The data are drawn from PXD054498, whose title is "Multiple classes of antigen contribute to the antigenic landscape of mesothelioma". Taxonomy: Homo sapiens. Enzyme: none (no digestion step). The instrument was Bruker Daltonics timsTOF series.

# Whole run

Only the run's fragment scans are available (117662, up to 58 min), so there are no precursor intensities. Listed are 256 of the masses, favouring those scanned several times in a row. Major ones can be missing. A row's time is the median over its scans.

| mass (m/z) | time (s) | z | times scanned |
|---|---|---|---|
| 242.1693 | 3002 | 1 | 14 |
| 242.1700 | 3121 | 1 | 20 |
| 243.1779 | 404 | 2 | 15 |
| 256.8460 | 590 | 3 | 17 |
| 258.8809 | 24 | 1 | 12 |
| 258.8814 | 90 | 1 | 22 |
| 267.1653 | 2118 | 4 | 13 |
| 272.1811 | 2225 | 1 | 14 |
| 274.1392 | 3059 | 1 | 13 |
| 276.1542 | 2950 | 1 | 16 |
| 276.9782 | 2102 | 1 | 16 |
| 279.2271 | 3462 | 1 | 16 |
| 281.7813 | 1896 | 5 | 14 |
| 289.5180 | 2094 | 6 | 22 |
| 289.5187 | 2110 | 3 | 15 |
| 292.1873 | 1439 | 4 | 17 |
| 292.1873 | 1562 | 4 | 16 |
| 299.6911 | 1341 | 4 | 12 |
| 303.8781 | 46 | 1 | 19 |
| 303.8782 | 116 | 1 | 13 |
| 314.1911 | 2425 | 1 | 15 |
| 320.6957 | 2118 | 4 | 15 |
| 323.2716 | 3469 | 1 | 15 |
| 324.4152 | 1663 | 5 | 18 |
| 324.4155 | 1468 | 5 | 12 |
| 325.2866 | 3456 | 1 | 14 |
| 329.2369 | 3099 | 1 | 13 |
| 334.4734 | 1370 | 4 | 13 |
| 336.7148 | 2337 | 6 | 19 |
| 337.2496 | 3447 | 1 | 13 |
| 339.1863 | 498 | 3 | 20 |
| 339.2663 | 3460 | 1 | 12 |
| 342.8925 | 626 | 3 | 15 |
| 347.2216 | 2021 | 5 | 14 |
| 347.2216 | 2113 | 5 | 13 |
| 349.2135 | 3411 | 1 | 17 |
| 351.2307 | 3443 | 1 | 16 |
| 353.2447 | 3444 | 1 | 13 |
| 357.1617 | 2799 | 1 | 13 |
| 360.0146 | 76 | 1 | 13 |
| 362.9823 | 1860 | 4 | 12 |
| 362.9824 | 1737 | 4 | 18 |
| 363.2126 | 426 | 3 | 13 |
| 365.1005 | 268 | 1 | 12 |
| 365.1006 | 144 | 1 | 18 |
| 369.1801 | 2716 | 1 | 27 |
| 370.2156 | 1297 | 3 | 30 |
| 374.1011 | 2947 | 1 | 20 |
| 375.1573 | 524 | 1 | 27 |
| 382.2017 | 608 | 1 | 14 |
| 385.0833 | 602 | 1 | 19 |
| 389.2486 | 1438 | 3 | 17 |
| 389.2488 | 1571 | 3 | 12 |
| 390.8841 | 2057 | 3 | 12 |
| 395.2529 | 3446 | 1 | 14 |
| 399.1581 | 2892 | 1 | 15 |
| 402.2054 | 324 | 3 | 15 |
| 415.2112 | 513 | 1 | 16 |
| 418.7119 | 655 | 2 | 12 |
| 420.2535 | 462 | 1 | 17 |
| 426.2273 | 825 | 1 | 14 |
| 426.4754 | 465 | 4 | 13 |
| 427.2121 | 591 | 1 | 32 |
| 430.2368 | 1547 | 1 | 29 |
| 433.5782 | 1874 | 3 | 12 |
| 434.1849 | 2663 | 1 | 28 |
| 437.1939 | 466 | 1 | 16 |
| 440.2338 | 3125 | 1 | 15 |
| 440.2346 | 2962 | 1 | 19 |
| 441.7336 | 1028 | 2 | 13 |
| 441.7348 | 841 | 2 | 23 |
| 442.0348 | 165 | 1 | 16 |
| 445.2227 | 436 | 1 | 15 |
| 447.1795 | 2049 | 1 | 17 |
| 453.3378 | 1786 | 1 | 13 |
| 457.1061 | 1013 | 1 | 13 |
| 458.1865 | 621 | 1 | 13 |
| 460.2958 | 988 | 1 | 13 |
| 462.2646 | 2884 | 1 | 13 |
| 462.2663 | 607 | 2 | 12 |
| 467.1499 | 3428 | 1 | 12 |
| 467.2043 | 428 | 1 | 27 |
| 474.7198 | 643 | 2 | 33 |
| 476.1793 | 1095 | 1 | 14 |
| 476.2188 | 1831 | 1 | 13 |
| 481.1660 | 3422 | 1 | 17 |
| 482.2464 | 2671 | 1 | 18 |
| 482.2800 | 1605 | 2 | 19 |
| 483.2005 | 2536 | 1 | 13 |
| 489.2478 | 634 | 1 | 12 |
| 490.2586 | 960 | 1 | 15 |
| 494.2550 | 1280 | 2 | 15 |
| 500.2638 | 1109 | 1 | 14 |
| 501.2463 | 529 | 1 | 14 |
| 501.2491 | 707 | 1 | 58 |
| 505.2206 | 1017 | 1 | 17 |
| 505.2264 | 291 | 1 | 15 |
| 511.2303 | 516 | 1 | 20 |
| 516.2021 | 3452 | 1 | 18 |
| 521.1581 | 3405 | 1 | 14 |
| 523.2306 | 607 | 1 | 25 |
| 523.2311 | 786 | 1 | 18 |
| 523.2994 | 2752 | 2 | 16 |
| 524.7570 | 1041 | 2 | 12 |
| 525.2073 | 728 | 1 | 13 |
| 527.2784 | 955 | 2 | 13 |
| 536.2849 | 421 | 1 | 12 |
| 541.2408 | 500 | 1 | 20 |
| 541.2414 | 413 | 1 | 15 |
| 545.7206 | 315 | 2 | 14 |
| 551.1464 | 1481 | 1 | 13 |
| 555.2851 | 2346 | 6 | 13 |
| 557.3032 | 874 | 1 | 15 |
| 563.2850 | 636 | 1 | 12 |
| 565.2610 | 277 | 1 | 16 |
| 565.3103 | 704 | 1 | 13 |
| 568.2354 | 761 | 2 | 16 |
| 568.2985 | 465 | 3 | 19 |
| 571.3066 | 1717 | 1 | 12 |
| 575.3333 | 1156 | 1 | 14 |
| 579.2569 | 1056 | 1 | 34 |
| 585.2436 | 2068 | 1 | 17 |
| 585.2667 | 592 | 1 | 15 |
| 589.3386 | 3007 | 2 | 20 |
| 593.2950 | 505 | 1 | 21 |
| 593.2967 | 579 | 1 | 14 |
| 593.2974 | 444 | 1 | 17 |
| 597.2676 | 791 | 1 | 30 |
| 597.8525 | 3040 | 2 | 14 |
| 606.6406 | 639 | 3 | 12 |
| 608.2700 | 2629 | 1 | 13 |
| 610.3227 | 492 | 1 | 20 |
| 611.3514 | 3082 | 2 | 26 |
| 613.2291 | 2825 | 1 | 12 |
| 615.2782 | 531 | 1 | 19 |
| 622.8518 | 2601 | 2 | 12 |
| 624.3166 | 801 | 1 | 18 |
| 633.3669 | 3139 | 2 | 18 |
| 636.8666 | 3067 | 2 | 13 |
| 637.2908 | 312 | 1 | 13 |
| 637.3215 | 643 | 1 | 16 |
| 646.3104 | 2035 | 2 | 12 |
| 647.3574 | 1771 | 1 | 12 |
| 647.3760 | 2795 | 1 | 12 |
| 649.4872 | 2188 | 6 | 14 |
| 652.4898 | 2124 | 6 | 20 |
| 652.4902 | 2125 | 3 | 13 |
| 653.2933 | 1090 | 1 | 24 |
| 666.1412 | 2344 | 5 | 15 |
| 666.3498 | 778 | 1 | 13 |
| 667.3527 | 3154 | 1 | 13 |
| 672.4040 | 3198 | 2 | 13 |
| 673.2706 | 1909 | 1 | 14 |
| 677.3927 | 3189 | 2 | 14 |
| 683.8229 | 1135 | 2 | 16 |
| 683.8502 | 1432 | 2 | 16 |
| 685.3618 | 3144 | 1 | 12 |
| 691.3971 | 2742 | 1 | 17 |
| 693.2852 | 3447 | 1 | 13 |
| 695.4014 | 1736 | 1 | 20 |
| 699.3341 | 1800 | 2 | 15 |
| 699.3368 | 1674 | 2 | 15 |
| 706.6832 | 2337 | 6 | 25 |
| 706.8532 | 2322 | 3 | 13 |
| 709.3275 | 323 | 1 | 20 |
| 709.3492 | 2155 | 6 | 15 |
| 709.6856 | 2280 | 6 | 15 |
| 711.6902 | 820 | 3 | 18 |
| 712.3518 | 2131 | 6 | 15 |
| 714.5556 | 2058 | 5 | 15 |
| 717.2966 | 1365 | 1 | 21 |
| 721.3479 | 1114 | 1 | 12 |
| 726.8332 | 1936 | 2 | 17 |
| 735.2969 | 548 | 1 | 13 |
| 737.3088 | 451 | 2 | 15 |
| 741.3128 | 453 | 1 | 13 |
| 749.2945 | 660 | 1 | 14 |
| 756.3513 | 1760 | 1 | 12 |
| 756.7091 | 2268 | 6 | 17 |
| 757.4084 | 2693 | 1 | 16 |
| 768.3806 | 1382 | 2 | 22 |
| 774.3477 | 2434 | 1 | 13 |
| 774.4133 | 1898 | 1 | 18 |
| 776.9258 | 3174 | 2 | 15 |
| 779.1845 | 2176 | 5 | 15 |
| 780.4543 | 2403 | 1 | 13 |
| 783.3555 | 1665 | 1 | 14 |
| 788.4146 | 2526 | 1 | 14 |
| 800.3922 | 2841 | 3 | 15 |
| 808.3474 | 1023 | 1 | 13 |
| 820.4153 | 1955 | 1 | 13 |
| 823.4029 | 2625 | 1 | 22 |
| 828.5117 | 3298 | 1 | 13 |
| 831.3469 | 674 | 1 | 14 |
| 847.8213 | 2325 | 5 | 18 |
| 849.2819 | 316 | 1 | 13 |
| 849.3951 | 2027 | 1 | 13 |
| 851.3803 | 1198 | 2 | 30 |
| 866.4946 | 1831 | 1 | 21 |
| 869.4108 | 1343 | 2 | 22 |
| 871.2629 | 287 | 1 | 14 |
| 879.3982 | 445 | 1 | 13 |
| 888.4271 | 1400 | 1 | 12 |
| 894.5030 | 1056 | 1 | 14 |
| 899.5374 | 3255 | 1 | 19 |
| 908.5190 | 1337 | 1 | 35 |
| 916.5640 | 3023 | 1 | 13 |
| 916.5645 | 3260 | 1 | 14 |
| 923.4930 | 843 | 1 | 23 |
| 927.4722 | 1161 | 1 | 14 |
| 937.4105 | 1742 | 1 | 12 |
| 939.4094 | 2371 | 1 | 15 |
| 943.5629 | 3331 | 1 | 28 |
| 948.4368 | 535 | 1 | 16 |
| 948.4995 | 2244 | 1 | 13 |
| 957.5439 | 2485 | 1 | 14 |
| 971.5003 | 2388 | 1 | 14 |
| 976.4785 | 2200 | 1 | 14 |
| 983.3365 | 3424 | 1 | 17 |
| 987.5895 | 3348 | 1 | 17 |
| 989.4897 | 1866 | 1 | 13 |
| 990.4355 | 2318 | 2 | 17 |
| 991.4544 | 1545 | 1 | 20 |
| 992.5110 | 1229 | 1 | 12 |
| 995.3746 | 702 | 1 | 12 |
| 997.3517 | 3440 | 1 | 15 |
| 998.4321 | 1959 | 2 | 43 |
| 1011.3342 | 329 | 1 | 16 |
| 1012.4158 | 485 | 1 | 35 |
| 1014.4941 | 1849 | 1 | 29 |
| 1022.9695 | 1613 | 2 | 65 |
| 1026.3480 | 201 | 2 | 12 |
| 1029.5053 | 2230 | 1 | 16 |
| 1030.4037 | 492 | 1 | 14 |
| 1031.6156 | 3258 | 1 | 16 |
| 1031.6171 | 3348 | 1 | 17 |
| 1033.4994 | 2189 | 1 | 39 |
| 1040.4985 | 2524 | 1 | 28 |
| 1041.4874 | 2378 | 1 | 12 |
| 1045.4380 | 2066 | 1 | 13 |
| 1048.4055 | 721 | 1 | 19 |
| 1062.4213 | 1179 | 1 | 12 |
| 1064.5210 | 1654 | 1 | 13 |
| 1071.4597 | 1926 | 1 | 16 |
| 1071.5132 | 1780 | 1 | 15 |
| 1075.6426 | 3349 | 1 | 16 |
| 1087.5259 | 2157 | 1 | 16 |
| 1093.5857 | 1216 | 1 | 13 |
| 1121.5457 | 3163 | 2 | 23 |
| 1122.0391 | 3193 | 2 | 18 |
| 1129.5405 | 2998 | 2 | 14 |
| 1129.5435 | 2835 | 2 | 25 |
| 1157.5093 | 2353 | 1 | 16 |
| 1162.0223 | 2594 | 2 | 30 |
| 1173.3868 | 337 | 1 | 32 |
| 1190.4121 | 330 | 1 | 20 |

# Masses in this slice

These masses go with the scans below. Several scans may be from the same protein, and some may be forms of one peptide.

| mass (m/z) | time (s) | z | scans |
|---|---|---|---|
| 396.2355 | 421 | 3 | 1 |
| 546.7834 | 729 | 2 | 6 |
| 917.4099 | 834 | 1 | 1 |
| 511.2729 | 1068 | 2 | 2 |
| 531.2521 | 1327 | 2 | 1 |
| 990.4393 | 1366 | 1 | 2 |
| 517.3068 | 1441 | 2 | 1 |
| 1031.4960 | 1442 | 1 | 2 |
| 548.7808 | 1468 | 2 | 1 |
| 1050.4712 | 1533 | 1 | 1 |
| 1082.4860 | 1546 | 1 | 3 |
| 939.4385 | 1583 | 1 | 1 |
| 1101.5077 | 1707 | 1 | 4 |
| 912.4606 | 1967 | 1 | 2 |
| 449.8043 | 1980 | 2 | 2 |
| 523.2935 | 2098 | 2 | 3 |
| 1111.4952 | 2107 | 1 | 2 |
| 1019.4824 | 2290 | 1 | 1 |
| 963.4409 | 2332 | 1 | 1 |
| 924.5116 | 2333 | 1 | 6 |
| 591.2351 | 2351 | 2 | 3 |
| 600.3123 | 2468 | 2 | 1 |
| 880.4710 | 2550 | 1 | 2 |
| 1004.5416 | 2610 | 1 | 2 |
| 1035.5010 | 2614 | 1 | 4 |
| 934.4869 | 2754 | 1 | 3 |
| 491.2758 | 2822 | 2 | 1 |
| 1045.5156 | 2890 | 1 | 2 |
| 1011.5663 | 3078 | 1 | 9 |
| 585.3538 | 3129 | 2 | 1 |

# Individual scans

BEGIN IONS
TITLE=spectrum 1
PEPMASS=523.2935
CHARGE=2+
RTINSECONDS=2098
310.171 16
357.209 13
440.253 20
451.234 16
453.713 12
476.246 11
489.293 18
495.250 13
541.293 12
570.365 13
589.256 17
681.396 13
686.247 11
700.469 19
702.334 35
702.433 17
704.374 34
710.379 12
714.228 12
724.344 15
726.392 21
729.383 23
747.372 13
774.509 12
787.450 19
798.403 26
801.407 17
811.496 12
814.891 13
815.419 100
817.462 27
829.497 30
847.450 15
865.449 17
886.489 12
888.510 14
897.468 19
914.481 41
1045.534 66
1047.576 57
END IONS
Peptide: SEESRILVL
ID confidence: confident
Source protein: Ankyrin repeat and SOCS box protein 6 (ASB6, Q9NWX5)
Ions assigned:
m/z 589.26: b5
m/z 700.47: y6
m/z 702.33: b6
m/z 798.40: b7-17
m/z 811.50: y7-18
m/z 815.42: b7
m/z 829.50: y7
m/z 886.49: a8
m/z 897.47: b8-17
m/z 914.48: b8

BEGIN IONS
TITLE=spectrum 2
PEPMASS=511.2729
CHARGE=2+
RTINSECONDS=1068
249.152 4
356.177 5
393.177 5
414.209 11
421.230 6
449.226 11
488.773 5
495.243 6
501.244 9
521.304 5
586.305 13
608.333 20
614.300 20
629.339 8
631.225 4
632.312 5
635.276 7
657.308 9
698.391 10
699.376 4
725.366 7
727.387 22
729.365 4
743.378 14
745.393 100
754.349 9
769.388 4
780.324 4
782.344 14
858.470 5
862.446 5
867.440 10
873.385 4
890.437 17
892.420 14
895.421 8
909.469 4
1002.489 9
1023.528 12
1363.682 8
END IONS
Peptide: YIHSKNFI
ID confidence: confident
Source protein: Casein kinase I isoform delta (CSNK1D, P48730) (or a close relative)
Ions assigned:
m/z 249.15: a2
m/z 414.21: b3
m/z 421.23: y7-17^2
m/z 501.24: b4
m/z 521.30: y4
m/z 608.33: y5
m/z 629.34: b5
m/z 725.37: b6-18
m/z 727.39: y6-18
m/z 743.38: b6
m/z 745.39: y6
m/z 858.47: y7
m/z 862.45: a7
m/z 890.44: b7

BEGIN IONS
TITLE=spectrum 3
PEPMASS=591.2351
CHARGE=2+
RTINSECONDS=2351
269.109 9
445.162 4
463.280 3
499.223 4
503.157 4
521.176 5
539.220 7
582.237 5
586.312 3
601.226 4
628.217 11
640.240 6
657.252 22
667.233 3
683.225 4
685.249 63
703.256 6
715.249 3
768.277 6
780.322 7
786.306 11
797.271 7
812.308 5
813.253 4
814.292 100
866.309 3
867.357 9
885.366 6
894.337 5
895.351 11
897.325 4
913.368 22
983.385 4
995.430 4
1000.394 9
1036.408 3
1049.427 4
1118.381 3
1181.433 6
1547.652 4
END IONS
Peptide: MEYGTTMVSY
ID confidence: fairly confident
Source protein: Glutamate decarboxylase 2 (GAD2, Q05329)
Ions assigned:
m/z 269.11: y2
m/z 499.22: y4
m/z 582.24: b5
m/z 786.31: a7
m/z 814.29: b7
m/z 885.37: a8
m/z 895.35: b8-18
m/z 913.37: b8
m/z 1000.39: b9

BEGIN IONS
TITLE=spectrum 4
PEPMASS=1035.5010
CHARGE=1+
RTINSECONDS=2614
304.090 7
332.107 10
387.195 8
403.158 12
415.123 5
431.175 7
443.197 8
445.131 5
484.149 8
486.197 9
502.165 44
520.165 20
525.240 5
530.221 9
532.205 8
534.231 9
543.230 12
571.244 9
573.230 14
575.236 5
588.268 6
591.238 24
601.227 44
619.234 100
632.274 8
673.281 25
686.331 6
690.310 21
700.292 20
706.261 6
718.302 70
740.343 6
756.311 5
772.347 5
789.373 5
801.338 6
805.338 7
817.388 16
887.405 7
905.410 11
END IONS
Peptide: SEDMGVVVSL
ID confidence: confident
Source protein: Double-stranded RNA-specific adenosine deaminase (ADAR, P55265)
Ions assigned:
m/z 304.09: int. DMG
m/z 332.11: b3
m/z 403.16: int. DMGV
m/z 520.17: b5
m/z 591.24: a6
m/z 601.23: b6-18
m/z 619.23: b6
m/z 690.31: a7
m/z 700.29: b7-18
m/z 718.30: b7

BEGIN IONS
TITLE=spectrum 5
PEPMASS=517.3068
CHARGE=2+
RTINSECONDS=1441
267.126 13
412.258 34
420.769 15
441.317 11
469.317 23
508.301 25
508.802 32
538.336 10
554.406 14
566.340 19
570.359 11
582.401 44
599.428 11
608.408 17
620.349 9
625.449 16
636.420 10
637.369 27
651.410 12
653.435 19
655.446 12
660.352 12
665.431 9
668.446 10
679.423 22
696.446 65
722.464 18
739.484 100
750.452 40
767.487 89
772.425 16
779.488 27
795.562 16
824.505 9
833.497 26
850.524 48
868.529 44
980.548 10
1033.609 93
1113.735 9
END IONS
Peptide: RLKALNATF
ID confidence: fairly confident
Source protein: Sorting nexin-4 (SNX4, O95219)
Ions assigned:
m/z 267.13: y2
m/z 469.32: b4
m/z 508.30: p-18^2
m/z 508.80: p-17^2
m/z 554.41: a5
m/z 582.40: b5
m/z 668.45: a6
m/z 679.42: b6-17
m/z 696.45: b6
m/z 739.48: a7
m/z 750.45: b7-17
m/z 767.49: b7
m/z 850.52: b8-18
m/z 868.53: b8
m/z 1033.61: p

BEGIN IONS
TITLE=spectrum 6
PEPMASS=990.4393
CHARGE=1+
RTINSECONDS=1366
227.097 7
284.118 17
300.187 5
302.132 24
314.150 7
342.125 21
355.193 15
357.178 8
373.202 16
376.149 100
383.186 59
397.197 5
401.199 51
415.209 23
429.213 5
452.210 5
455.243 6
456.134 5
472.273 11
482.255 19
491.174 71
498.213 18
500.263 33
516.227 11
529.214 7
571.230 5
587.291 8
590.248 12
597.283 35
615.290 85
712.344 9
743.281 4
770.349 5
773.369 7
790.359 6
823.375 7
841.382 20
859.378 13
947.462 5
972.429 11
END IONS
Peptide: AETVVDPEM
ID confidence: confident
Source protein: NEDD8 ultimate buster 1 (NUB1, Q9Y5A7)
Ions assigned:
m/z 227.10: int. PE
m/z 300.19: int. TVV
m/z 302.13: b3
m/z 342.13: int. DPE
m/z 373.20: a4
m/z 376.15: y3
m/z 383.19: b4-18
m/z 401.20: b4
m/z 415.21: int. TVVD
m/z 472.27: a5
m/z 482.26: b5-18
m/z 491.17: y4
m/z 500.26: b5
m/z 587.29: a6
m/z 590.25: y5
m/z 597.28: b6-18
m/z 615.29: b6
m/z 712.34: b7
m/z 790.36: y7
m/z 823.38: b8-18
m/z 841.38: b8
m/z 972.43: p-18

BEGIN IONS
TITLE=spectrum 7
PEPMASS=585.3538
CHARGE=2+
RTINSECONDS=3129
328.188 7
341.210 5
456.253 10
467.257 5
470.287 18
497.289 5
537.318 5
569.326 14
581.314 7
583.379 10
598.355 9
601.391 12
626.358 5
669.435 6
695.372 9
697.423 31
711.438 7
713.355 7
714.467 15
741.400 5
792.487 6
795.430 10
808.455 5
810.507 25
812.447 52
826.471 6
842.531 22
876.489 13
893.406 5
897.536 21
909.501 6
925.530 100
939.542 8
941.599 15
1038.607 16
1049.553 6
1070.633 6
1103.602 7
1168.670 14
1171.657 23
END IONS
Peptide: VEVQLKDLIL
ID confidence: confident
Source protein: Pre-mRNA-processing-splicing factor 8 (PRPF8, Q6P2Q9)
Ions assigned:
m/z 328.19: b3
m/z 569.33: b5
m/z 583.38: y5-18
m/z 601.39: y5
m/z 669.44: a6
m/z 697.42: b6
m/z 714.47: y6
m/z 795.43: b7-17
m/z 812.45: b7
m/z 842.53: y7
m/z 897.54: a8
m/z 925.53: b8
m/z 941.60: y8
m/z 1038.61: b9
m/z 1070.63: y9

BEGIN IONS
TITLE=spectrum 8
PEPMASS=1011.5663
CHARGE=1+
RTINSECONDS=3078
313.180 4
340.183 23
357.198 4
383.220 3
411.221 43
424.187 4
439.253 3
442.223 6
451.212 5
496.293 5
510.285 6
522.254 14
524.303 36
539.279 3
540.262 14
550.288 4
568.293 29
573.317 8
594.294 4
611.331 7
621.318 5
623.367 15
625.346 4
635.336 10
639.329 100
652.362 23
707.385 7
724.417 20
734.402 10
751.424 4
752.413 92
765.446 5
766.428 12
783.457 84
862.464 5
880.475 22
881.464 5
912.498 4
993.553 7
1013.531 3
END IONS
Peptide: VEPLEAIQL
ID confidence: confident
Source protein: Pre-mRNA-processing-splicing factor 8 (PRPF8, Q6P2Q9)
Ions assigned:
m/z 313.18: int. AIQ
m/z 340.18: int. EPL
m/z 411.22: int. PLEA
m/z 439.25: b4
m/z 442.22: int. EAIQ
m/z 524.30: int. PLEAI
m/z 550.29: b5-18
m/z 568.29: b5
m/z 573.32: y5
m/z 611.33: a6
m/z 621.32: b6-18
m/z 639.33: b6
m/z 652.36: int. PLEAIQ
m/z 724.42: a7
m/z 734.40: b7-18
m/z 752.41: b7
m/z 765.45: y7-18
m/z 766.43: y7-17
m/z 783.46: y7
m/z 862.46: b8-18
m/z 880.48: b8
m/z 881.46: b8 isotope
m/z 912.50: y8
m/z 993.55: p-18

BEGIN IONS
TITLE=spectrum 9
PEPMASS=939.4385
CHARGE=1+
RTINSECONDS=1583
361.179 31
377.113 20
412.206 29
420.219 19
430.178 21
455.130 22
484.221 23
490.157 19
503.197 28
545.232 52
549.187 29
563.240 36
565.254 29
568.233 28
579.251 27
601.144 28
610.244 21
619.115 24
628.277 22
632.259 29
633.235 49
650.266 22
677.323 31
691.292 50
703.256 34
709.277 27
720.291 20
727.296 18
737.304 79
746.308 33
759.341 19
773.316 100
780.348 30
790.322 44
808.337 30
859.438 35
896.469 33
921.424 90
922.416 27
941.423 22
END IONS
Peptide: FNVSDSSAL
ID confidence: fairly confident
Source protein: Double-stranded RNA-specific adenosine deaminase (ADAR, P55265)
Ions assigned:
m/z 361.18: b3
m/z 545.23: b5-18
m/z 563.24: b5
m/z 579.25: y6
m/z 632.26: b6-18
m/z 633.24: b6-17
m/z 650.27: b6
m/z 720.29: b7-17
m/z 737.30: b7
m/z 780.35: a8
m/z 790.32: b8-18
m/z 808.34: b8
m/z 921.42: p-18
m/z 922.42: p-17

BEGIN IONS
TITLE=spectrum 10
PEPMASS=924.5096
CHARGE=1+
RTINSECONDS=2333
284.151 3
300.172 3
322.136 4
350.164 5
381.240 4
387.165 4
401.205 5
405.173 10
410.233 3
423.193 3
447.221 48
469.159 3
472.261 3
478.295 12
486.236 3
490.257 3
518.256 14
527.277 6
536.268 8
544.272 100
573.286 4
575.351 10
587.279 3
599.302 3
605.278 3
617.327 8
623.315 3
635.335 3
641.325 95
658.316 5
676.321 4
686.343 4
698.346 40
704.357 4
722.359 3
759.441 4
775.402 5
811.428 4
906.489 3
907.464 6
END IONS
Peptide: ILGPPPPSF
ID confidence: confident
Source protein: Matrin-3 (MATR3, P43243)
Ions assigned:
m/z 447.22: y4
m/z 478.30: b5
m/z 544.27: y5
m/z 575.35: b6
m/z 623.32: y6-18
m/z 641.33: y6
m/z 698.35: y7
m/z 759.44: b8
m/z 811.43: y8

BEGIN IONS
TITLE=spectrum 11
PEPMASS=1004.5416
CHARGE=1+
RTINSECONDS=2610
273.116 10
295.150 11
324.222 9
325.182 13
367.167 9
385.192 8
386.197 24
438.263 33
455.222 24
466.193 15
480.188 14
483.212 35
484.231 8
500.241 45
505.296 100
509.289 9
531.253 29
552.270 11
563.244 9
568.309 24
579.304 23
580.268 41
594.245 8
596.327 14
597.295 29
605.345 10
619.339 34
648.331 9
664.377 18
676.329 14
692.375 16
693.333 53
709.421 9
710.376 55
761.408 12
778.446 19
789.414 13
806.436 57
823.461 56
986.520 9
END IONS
Peptide: NSALNPILY
ID confidence: doubtful
Other candidates: NSALNPLLY (doubtful); NSAINPLIY (doubtful)
Mass alone cannot separate the I and L versions.
Source protein: Histamine H2 receptor (HRH2, P25021) (or a close relative)
Ions assigned, taking the likeliest candidate:
m/z 273.12: b3
m/z 324.22: int. PIL
m/z 325.18: int. LNP
m/z 386.20: b4
m/z 438.26: int. LNPI
m/z 483.21: b5-17
m/z 500.24: b5
m/z 505.30: y4
m/z 580.27: b6-17
m/z 597.30: b6
m/z 619.34: y5
m/z 710.38: b7
m/z 806.44: b8-17
m/z 823.46: b8
m/z 986.52: p-18

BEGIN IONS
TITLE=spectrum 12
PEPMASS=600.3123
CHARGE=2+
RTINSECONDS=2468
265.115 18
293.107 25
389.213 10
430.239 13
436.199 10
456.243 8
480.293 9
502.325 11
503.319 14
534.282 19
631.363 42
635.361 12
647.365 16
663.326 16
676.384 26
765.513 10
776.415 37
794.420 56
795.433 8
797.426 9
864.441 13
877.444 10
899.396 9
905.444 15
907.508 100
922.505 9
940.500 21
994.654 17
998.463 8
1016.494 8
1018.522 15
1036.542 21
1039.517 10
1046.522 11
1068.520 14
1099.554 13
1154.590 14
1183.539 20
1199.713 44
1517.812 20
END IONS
Peptide: YELYEKLEL
ID confidence: confident
Source protein: Cyclin-dependent kinase 9 (CDK9, P50750)
Ions assigned:
m/z 265.12: a2
m/z 293.11: b2
m/z 389.21: y6-17^2
m/z 502.33: y4
m/z 534.28: int. LYEK
m/z 631.36: y5
m/z 776.42: y6-18
m/z 794.42: y6
m/z 795.43: y6 isotope
m/z 907.51: y7
m/z 1018.52: y8-18
m/z 1036.54: y8
m/z 1068.52: b8

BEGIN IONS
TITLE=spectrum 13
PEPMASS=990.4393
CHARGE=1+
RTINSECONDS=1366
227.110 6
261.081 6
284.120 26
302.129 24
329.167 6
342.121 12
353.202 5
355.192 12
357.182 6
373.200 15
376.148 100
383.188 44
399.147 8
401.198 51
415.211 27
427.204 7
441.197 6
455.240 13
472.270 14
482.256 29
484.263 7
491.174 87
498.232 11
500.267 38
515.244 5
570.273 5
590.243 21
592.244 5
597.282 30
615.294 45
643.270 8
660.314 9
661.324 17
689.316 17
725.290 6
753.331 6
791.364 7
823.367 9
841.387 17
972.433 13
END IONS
The same precursor as scan 6 and at about the same time. Shared peaks include scan 6's b3, b4, b5, b6, b8, y3, y4 and y5.
Peptide: AETVVDPEM
ID confidence: confident
Source protein: NEDD8 ultimate buster 1 (NUB1, Q9Y5A7)
Ions assigned:
m/z 302.13: b3
m/z 342.12: int. DPE
m/z 373.20: a4
m/z 376.15: y3
m/z 383.19: b4-18
m/z 401.20: b4
m/z 415.21: int. TVVD
m/z 441.20: int. VDPE
m/z 472.27: a5
m/z 482.26: b5-18
m/z 491.17: y4
m/z 500.27: b5
m/z 590.24: y5
m/z 597.28: b6-18
m/z 615.29: b6
m/z 689.32: y6
m/z 823.37: b8-18
m/z 841.39: b8
m/z 972.43: p-18

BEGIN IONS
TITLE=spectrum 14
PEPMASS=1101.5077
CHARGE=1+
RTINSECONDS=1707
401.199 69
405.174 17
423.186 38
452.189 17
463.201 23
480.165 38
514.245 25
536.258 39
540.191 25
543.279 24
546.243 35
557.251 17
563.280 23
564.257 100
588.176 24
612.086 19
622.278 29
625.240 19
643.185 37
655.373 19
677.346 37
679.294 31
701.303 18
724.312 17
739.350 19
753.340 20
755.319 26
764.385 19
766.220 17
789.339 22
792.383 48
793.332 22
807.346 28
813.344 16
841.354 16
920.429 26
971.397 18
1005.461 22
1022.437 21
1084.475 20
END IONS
Peptide: ITDAYLDQY
ID confidence: confident
Source protein: Pre-mRNA-processing-splicing factor 8 (PRPF8, Q6P2Q9)
Ions assigned:
m/z 401.20: b4
m/z 546.24: b5-18
m/z 564.26: b5
m/z 677.35: b6
m/z 701.30: y5
m/z 755.32: y6-17
m/z 764.39: a7
m/z 792.38: b7
m/z 920.43: b8
m/z 971.40: y8-17
m/z 1084.48: p-17

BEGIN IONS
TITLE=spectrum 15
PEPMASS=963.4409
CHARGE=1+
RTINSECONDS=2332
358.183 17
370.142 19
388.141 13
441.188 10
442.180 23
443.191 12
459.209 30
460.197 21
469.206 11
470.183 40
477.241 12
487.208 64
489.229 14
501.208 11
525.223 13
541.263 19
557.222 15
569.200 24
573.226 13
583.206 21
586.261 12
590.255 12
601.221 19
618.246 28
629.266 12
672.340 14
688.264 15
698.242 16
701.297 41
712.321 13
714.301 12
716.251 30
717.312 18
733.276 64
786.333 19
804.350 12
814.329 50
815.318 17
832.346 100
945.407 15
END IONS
Peptide: GESNVMDVL
ID confidence: confident
Source protein: Zinc finger and BTB domain-containing protein 5 (ZBTB5, O15062)
Ions assigned:
m/z 388.14: b4
m/z 459.21: a5
m/z 469.21: b5-18
m/z 470.18: b5-17
m/z 477.24: y4
m/z 487.21: b5
m/z 590.26: a6
m/z 601.22: b6-17
m/z 618.25: b6
m/z 672.34: y6-18
m/z 716.25: b7-17
m/z 733.28: b7
m/z 804.35: a8
m/z 814.33: b8-18
m/z 815.32: b8-17
m/z 832.35: b8
m/z 945.41: p-18

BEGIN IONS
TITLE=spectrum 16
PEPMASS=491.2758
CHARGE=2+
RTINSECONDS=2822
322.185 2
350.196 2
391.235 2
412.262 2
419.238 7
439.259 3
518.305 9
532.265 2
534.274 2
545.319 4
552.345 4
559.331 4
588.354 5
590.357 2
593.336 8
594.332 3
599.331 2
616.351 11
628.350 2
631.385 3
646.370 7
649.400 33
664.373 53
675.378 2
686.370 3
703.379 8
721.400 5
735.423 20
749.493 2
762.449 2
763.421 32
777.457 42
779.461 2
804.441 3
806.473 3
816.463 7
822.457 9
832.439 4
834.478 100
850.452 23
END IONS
Peptide: FGLARAFSL
ID confidence: confident
Source protein: Cyclin-dependent kinase 9 (CDK9, P50750)
Ions assigned:
m/z 412.26: int. LARA
m/z 545.32: b5
m/z 588.35: a6
m/z 593.34: y5
m/z 594.33: y5 isotope
m/z 599.33: b6-17
m/z 616.35: b6
m/z 664.37: y6
m/z 735.42: a7
m/z 763.42: b7
m/z 777.46: y7
m/z 816.46: y8-18
m/z 822.46: a8
m/z 832.44: b8-18
m/z 834.48: y8
m/z 850.45: b8

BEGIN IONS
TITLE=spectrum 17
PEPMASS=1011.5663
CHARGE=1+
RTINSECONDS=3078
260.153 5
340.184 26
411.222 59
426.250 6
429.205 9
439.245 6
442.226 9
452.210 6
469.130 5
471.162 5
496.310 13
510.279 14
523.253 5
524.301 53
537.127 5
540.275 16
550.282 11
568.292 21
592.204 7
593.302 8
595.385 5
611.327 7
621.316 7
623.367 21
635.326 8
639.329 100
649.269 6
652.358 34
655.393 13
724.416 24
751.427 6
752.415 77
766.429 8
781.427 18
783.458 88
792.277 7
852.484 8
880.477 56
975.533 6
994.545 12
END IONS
Same precursor as scan 8 and at about the same time. The peaks in common include that scan's b4, b5, b6, b7, b8 and y7.
Peptide: VEPLEAIQL
ID confidence: confident
Source protein: Pre-mRNA-processing-splicing factor 8 (PRPF8, Q6P2Q9)
Ions assigned:
m/z 260.15: y2
m/z 340.18: int. EPL
m/z 411.22: int. PLEA
m/z 439.25: b4
m/z 442.23: int. EAIQ
m/z 524.30: int. PLEAI
m/z 550.28: b5-18
m/z 568.29: b5
m/z 611.33: a6
m/z 621.32: b6-18
m/z 639.33: b6
m/z 652.36: int. PLEAIQ
m/z 724.42: a7
m/z 752.42: b7
m/z 766.43: y7-17
m/z 783.46: y7
m/z 852.48: a8
m/z 880.48: b8
m/z 994.55: p-17

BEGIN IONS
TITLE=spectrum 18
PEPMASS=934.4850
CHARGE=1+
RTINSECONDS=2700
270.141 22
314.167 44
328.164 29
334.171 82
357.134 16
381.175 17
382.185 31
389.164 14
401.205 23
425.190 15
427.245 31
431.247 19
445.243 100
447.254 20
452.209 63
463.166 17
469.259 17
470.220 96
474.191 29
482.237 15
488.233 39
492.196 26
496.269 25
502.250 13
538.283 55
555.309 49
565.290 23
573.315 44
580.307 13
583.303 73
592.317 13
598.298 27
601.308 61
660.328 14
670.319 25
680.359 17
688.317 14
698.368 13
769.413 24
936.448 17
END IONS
Peptide: AELSSLPAF
ID confidence: confident
Source protein: Myocyte-specific enhancer factor 2D (MEF2D, Q14814)
Ions assigned:
m/z 314.17: b3
m/z 334.17: y3
m/z 401.21: b4
m/z 447.25: y4
m/z 470.22: b5-18
m/z 488.23: b5
m/z 573.32: a6
m/z 583.30: b6-18
m/z 601.31: b6
m/z 680.36: b7-18
m/z 698.37: b7
m/z 769.41: b8

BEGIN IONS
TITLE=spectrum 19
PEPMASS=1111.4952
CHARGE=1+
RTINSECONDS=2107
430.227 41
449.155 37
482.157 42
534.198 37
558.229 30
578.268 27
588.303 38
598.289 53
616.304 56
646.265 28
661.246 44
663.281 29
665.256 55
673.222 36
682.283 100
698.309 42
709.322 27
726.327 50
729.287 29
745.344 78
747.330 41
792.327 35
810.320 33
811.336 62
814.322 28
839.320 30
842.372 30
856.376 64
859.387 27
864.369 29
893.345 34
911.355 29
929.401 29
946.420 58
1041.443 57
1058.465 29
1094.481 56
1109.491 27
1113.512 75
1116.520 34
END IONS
Peptide: TTVQWENSF
ID confidence: confident
Source protein: Pre-mRNA-processing-splicing factor 8 (PRPF8, Q6P2Q9)
Ions assigned:
m/z 430.23: b4
m/z 558.23: int. QWEN
m/z 588.30: a5
m/z 598.29: b5-18
m/z 616.30: b5
m/z 665.26: y5-17
m/z 682.28: y5
m/z 745.34: b6
m/z 792.33: y6-18
m/z 842.37: b7-17
m/z 859.39: b7
m/z 929.40: b8-17
m/z 946.42: b8
m/z 1094.48: p-17

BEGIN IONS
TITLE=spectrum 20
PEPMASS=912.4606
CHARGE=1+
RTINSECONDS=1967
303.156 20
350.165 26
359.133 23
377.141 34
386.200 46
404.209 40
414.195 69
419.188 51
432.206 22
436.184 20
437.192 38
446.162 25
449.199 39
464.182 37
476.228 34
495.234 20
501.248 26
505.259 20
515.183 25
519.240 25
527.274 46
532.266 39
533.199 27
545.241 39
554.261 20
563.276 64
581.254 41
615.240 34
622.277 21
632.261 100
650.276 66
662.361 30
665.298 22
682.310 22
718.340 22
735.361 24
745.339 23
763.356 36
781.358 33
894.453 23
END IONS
Peptide: SYVSGSSLL
ID confidence: confident
Source protein: Integrator complex subunit 9 (INTS9, Q9NV88)
Ions assigned:
m/z 350.17: b3
m/z 419.19: b4-18
m/z 437.19: b4
m/z 662.36: y7
m/z 763.36: b8-18
m/z 781.36: b8

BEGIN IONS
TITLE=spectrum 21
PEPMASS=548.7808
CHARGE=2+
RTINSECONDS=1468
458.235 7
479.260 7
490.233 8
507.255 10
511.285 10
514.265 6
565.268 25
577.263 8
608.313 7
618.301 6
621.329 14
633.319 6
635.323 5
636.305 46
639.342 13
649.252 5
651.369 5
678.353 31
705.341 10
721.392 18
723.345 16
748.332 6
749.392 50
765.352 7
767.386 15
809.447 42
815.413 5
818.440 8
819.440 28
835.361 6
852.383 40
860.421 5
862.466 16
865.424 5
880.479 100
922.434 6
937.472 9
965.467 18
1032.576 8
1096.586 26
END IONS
Peptide: SEAGLQHEIL
ID confidence: confident
Source protein: E3 ubiquitin-protein ligase LRSAM1 (LRSAM1, Q6UWE0)
Ions assigned:
m/z 511.29: y4
m/z 621.33: y5-18
m/z 639.34: y5
m/z 705.34: b7-18
m/z 723.35: b7
m/z 809.45: y7
m/z 835.36: b8-17
m/z 852.38: b8
m/z 862.47: y8-18
m/z 880.48: y8
m/z 937.47: a9
m/z 965.47: b9

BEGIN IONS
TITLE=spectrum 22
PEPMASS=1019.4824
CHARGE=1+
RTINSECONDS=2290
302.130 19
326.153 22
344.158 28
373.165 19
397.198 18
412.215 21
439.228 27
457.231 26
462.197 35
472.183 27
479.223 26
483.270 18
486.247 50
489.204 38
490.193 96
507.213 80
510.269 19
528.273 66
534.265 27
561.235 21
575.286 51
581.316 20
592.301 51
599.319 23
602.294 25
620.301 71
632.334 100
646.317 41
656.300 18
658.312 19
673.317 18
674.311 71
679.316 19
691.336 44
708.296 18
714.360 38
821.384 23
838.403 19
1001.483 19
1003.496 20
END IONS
Peptide: YSANAIAFY
ID confidence: confident
Source protein: N-acetyl-D-glucosamine kinase (NAGK, Q9UJ70)
Ions assigned:
m/z 344.16: int. SANA
m/z 479.22: a5
m/z 489.20: b5-18
m/z 490.19: b5-17
m/z 507.21: b5
m/z 592.30: a6
m/z 602.29: b6-18
m/z 620.30: b6
m/z 673.32: b7-18
m/z 674.31: b7-17
m/z 691.34: b7
m/z 821.38: b8-17
m/z 838.40: b8
m/z 1001.48: p-18

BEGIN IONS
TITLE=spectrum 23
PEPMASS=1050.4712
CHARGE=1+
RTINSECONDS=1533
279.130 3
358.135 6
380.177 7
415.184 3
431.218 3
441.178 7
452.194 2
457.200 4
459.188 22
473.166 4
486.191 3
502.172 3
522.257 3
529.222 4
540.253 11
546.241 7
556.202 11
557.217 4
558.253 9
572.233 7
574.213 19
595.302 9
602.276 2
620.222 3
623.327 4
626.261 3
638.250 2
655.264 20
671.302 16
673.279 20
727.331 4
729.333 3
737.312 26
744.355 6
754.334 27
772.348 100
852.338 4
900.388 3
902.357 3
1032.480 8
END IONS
Peptide: VVDPEMTPY
ID confidence: confident
Source protein: NEDD8 ultimate buster 1 (NUB1, Q9Y5A7)
Ions assigned:
m/z 279.13: y2
m/z 358.14: int. PEM
m/z 380.18: y3
m/z 459.19: int. PEMT
m/z 473.17: int. DPEM
m/z 522.26: b5-18
m/z 671.30: b6
m/z 737.31: y6
m/z 744.36: a7
m/z 754.33: b7-18
m/z 772.35: b7
m/z 852.34: y7

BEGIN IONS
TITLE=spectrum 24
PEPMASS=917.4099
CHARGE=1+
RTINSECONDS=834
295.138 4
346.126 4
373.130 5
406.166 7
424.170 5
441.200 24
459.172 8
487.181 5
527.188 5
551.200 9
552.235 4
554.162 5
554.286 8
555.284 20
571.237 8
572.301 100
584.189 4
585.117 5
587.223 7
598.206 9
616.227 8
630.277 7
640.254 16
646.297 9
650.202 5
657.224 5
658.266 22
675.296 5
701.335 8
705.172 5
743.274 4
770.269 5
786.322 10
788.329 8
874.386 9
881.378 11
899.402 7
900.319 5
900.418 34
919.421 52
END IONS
Peptide: SEEPGSAQL
ID confidence: confident
Source protein: IQ motif and SEC7 domain-containing protein 2 (IQSEC2, Q5JU85)
Ions assigned:
m/z 346.13: b3
m/z 441.20: int. PGSAQ
m/z 554.29: y6-18
m/z 555.28: y6-17
m/z 572.30: y6
m/z 587.22: b6
m/z 630.28: a7
m/z 640.25: b7-18
m/z 658.27: b7
m/z 701.34: y7
m/z 786.32: b8
m/z 899.40: p-18
m/z 900.42: p-17

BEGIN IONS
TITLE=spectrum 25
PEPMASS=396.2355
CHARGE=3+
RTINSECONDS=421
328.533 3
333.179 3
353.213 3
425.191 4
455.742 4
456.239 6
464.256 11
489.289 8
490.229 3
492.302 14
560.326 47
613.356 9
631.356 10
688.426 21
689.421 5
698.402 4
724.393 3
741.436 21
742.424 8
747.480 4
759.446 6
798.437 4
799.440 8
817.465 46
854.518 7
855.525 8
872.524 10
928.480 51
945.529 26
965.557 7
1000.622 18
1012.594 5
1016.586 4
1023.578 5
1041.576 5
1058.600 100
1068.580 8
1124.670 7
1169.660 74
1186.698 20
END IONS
Peptide: KLQEKARKW
ID confidence: confident
Source protein: Pre-mRNA-processing-splicing factor 8 (PRPF8, Q6P2Q9)
Ions assigned:
m/z 333.18: y2
m/z 353.21: b3-17
m/z 464.26: y7-18^2
m/z 489.29: y3
m/z 560.33: y4
m/z 688.43: y5
m/z 689.42: y5 isotope
m/z 698.40: b6
m/z 799.44: y6-18
m/z 817.47: y6
m/z 854.52: b7
m/z 928.48: y7-17
m/z 945.53: y7
m/z 965.56: b8-17
m/z 1041.58: y8-17
m/z 1058.60: y8
m/z 1186.70: p

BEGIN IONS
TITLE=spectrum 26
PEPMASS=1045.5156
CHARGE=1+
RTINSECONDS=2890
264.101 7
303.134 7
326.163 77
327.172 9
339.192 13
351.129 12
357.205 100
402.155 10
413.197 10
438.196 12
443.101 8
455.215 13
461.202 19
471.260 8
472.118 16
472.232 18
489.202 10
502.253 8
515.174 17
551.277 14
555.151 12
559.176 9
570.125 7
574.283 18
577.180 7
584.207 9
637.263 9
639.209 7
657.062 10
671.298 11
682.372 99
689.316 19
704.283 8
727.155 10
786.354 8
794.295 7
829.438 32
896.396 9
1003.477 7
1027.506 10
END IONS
Peptide: SEFPLDPQL
ID confidence: confident
Source protein: Putative pre-mRNA-splicing factor ATP-dependent RNA helicase DHX32 (DHX32, Q7L7V1)
Ions assigned:
m/z 326.16: int. PLD
m/z 327.17: int. PLD isotope
m/z 357.21: y3
m/z 455.22: y4-17
m/z 461.20: b4
m/z 472.23: y4
m/z 551.28: int. PLDPQ
m/z 574.28: b5
m/z 671.30: b6-18
m/z 682.37: y6
m/z 689.32: b6
m/z 786.35: b7
m/z 829.44: y7
m/z 896.40: b8-18
m/z 1027.51: p-18

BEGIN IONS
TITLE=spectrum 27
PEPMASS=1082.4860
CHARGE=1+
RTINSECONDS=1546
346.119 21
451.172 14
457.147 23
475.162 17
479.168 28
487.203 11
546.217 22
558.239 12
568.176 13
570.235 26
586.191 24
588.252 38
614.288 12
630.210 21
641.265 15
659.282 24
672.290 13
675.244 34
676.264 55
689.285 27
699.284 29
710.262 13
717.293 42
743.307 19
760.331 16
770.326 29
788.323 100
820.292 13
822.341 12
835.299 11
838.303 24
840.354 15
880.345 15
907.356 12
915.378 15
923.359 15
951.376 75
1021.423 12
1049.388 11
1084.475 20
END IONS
Peptide: IETEDEAYL
ID confidence: confident
Source protein: Rho guanine nucleotide exchange factor 2 (ARHGEF2, Q92974)
Ions assigned:
m/z 346.12: int. TED
m/z 475.16: int. ETED
m/z 479.17: int. DEAY
m/z 570.24: b5-18
m/z 588.25: b5
m/z 689.29: a6
m/z 699.28: b6-18
m/z 717.29: b6
m/z 760.33: a7
m/z 770.33: b7-18
m/z 788.32: b7
m/z 822.34: y7-18
m/z 840.35: y7
m/z 951.38: b8

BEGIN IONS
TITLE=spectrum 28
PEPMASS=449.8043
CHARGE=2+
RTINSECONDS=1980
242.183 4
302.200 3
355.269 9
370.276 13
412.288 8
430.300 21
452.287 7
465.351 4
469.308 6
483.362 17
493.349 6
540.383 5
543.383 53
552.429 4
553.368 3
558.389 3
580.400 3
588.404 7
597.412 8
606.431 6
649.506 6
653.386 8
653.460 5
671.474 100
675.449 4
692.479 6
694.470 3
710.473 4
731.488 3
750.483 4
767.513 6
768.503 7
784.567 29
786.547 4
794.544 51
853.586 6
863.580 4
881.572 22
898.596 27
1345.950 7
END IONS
Peptide: NLKLKIGL
ID confidence: fairly confident
Source protein: Histone-lysine N-methyltransferase ASH1L (ASH1L, Q9NR48)
Ions assigned:
m/z 242.18: int. LK
m/z 302.20: y3
m/z 355.27: int. LKL
m/z 370.28: int. KLK
m/z 412.29: y4-18
m/z 430.30: y4
m/z 452.29: b4-17
m/z 469.31: b4
m/z 483.36: int. LKLK
m/z 543.38: y5
m/z 597.41: b5
m/z 671.47: y6
m/z 692.48: b6-18
m/z 710.47: b6
m/z 750.48: b7-17
m/z 767.51: b7
m/z 784.57: y7
m/z 898.60: p

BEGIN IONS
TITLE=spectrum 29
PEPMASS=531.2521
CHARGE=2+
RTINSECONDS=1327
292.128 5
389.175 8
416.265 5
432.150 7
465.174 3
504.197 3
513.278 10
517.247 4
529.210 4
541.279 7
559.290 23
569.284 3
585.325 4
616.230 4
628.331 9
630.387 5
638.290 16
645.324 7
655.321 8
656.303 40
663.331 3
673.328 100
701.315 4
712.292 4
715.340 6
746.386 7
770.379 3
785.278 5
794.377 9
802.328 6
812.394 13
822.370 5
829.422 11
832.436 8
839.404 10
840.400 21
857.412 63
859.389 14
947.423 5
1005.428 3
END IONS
Peptide: KIMADNPSW
ID confidence: fairly confident
Source protein: Pre-mRNA-processing-splicing factor 8 (PRPF8, Q6P2Q9)
Ions assigned:
m/z 292.13: y2
m/z 389.18: y3
m/z 432.15: int. MADN
m/z 541.28: b5-18
m/z 559.29: b5
m/z 645.32: a6
m/z 655.32: b6-18
m/z 656.30: b6-17
m/z 673.33: b6
m/z 770.38: b7
m/z 829.42: a8
m/z 839.40: b8-18
m/z 840.40: b8-17
m/z 857.41: b8

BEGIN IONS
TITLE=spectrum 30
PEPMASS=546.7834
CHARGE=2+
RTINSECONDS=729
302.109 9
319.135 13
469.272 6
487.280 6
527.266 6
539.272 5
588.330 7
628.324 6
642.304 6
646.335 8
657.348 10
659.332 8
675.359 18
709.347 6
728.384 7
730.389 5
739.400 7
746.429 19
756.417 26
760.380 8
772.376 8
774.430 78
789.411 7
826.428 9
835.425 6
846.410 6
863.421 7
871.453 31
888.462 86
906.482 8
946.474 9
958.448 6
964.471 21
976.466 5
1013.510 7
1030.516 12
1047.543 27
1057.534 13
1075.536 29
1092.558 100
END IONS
Peptide: KTKETSVNW
ID confidence: confident
Source protein: Double-stranded RNA-specific adenosine deaminase (ADAR, P55265)
Ions assigned:
m/z 302.11: y2-17
m/z 319.14: y2
m/z 469.27: b4-18
m/z 487.28: b4
m/z 588.33: b5
m/z 657.35: b6-18
m/z 675.36: b6
m/z 746.43: a7
m/z 756.42: b7-18
m/z 774.43: b7
m/z 846.41: y7-17
m/z 863.42: y7
m/z 871.45: b8-17
m/z 888.46: b8
m/z 946.47: y8-18
m/z 964.47: y8
m/z 1092.56: p

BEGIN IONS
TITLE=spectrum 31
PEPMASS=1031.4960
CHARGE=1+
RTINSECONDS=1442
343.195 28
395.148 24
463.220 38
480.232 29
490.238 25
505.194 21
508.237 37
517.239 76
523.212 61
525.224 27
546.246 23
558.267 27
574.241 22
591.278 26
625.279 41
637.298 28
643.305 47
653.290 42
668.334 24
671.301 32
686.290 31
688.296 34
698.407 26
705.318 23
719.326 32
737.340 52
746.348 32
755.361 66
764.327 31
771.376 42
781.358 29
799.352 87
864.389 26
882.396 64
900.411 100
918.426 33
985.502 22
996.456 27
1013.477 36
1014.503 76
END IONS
Peptide: LYSGSYQTI
ID confidence: confident
Source protein: E3 ubiquitin-protein ligase TRAF7 (TRAF7, Q6Q0C0)
Ions assigned:
m/z 343.20: y3-18
m/z 490.24: b5-18
m/z 508.24: b5
m/z 643.31: a6
m/z 653.29: b6-18
m/z 668.33: y6
m/z 671.30: b6
m/z 737.34: y7-18
m/z 755.36: y7
m/z 771.38: a7
m/z 781.36: b7-18
m/z 799.35: b7
m/z 882.40: b8-18
m/z 900.41: b8
m/z 918.43: y8
m/z 1013.48: p-18
m/z 1014.50: p-17

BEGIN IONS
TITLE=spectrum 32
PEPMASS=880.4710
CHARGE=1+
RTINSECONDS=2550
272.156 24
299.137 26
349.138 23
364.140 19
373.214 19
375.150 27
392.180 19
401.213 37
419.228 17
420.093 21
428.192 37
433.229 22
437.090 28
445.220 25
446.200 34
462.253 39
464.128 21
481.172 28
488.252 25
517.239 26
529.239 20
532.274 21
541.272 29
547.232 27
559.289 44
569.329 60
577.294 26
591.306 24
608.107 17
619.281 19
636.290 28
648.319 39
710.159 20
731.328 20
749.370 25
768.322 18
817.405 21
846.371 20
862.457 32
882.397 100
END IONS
Peptide: YAALATGTL
ID confidence: fairly confident
Source protein: Potassium voltage-gated channel subfamily KQT member 1 (KCNQ1, P51787)
Ions assigned:
m/z 272.16: y3-18
m/z 373.21: y4-18
m/z 401.21: b4-18
m/z 419.23: b4
m/z 462.25: y5
m/z 591.31: b6
m/z 648.32: b7
m/z 749.37: b8
m/z 862.46: p-18

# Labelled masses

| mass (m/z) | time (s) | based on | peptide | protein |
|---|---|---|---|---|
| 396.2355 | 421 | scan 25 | KLQEKARKW | PRPF8 |
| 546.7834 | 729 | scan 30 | KTKETSVNW | ADAR |
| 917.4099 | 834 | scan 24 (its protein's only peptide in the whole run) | SEEPGSAQL | IQSEC2 (rests on one peptide) |
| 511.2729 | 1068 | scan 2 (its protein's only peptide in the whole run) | YIHSKNFI | CSNK1D (or a close relative) (rests on one peptide) |
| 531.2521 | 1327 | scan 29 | KIMADNPSW | PRPF8 |
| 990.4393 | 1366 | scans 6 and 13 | AETVVDPEM | NUB1 |
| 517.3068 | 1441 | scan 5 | RLKALNATF | SNX4 |
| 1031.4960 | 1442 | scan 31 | LYSGSYQTI | TRAF7 |
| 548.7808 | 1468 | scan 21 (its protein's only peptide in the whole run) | SEAGLQHEIL | LRSAM1 (rests on one peptide) |
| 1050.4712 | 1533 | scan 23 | VVDPEMTPY | NUB1 |
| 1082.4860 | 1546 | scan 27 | IETEDEAYL | ARHGEF2 |
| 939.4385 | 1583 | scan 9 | FNVSDSSAL | ADAR |
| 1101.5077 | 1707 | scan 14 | ITDAYLDQY | PRPF8 |
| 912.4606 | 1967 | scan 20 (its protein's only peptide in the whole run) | SYVSGSSLL | INTS9 (rests on one peptide) |
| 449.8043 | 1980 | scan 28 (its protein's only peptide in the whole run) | NLKLKIGL | ASH1L (rests on one peptide) |
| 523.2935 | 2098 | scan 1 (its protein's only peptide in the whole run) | SEESRILVL | ASB6 (rests on one peptide) |
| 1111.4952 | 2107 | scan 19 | TTVQWENSF | PRPF8 |
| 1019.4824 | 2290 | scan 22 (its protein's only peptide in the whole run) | YSANAIAFY | NAGK (rests on one peptide) |
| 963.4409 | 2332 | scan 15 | GESNVMDVL | ZBTB5 |
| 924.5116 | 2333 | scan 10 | ILGPPPPSF | MATR3 |
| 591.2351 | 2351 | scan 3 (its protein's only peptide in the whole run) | MEYGTTMVSY | GAD2 (rests on one peptide) |
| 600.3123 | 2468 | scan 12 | YELYEKLEL | CDK9 |
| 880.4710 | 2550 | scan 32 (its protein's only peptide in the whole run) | YAALATGTL | KCNQ1 (rests on one peptide) |
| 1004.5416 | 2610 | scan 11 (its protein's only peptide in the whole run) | NSALNPILY (I or L uncertain) | HRH2 (or a close relative) (rests on one peptide) |
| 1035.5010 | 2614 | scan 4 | SEDMGVVVSL | ADAR |
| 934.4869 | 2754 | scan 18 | AELSSLPAF | MEF2D |
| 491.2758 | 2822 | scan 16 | FGLARAFSL | CDK9 |
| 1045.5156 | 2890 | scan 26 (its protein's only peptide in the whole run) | SEFPLDPQL | DHX32 (rests on one peptide) |
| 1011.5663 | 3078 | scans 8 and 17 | VEPLEAIQL | PRPF8 |
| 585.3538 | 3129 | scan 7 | VEVQLKDLIL | PRPF8 |

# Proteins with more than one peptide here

- Scans 4, 9 and 30: 3 peptides of Double-stranded RNA-specific adenosine deaminase (ADAR, P55265). These scans cover residues 308-316, 878-887 and 1120-1128 of its 1226 residues.
- Scans 6, 13 and 23: 2 peptides of NEDD8 ultimate buster 1 (NUB1, Q9Y5A7). These scans cover residues 201-212 of its 615 residues.
- Scans 7, 8, 14, 17, 19, 25 and 29: 6 peptides of Pre-mRNA-processing-splicing factor 8 (PRPF8, Q6P2Q9). These scans cover residues 29-37, 185-193, 917-925, 1166-1174, 1979-1988 and 2198-2206 of its 2335 residues.
- Scans 12 and 16: 2 peptides of Cyclin-dependent kinase 9 (CDK9, P50750). These scans cover residues 168-176 and 259-267 of its 372 residues.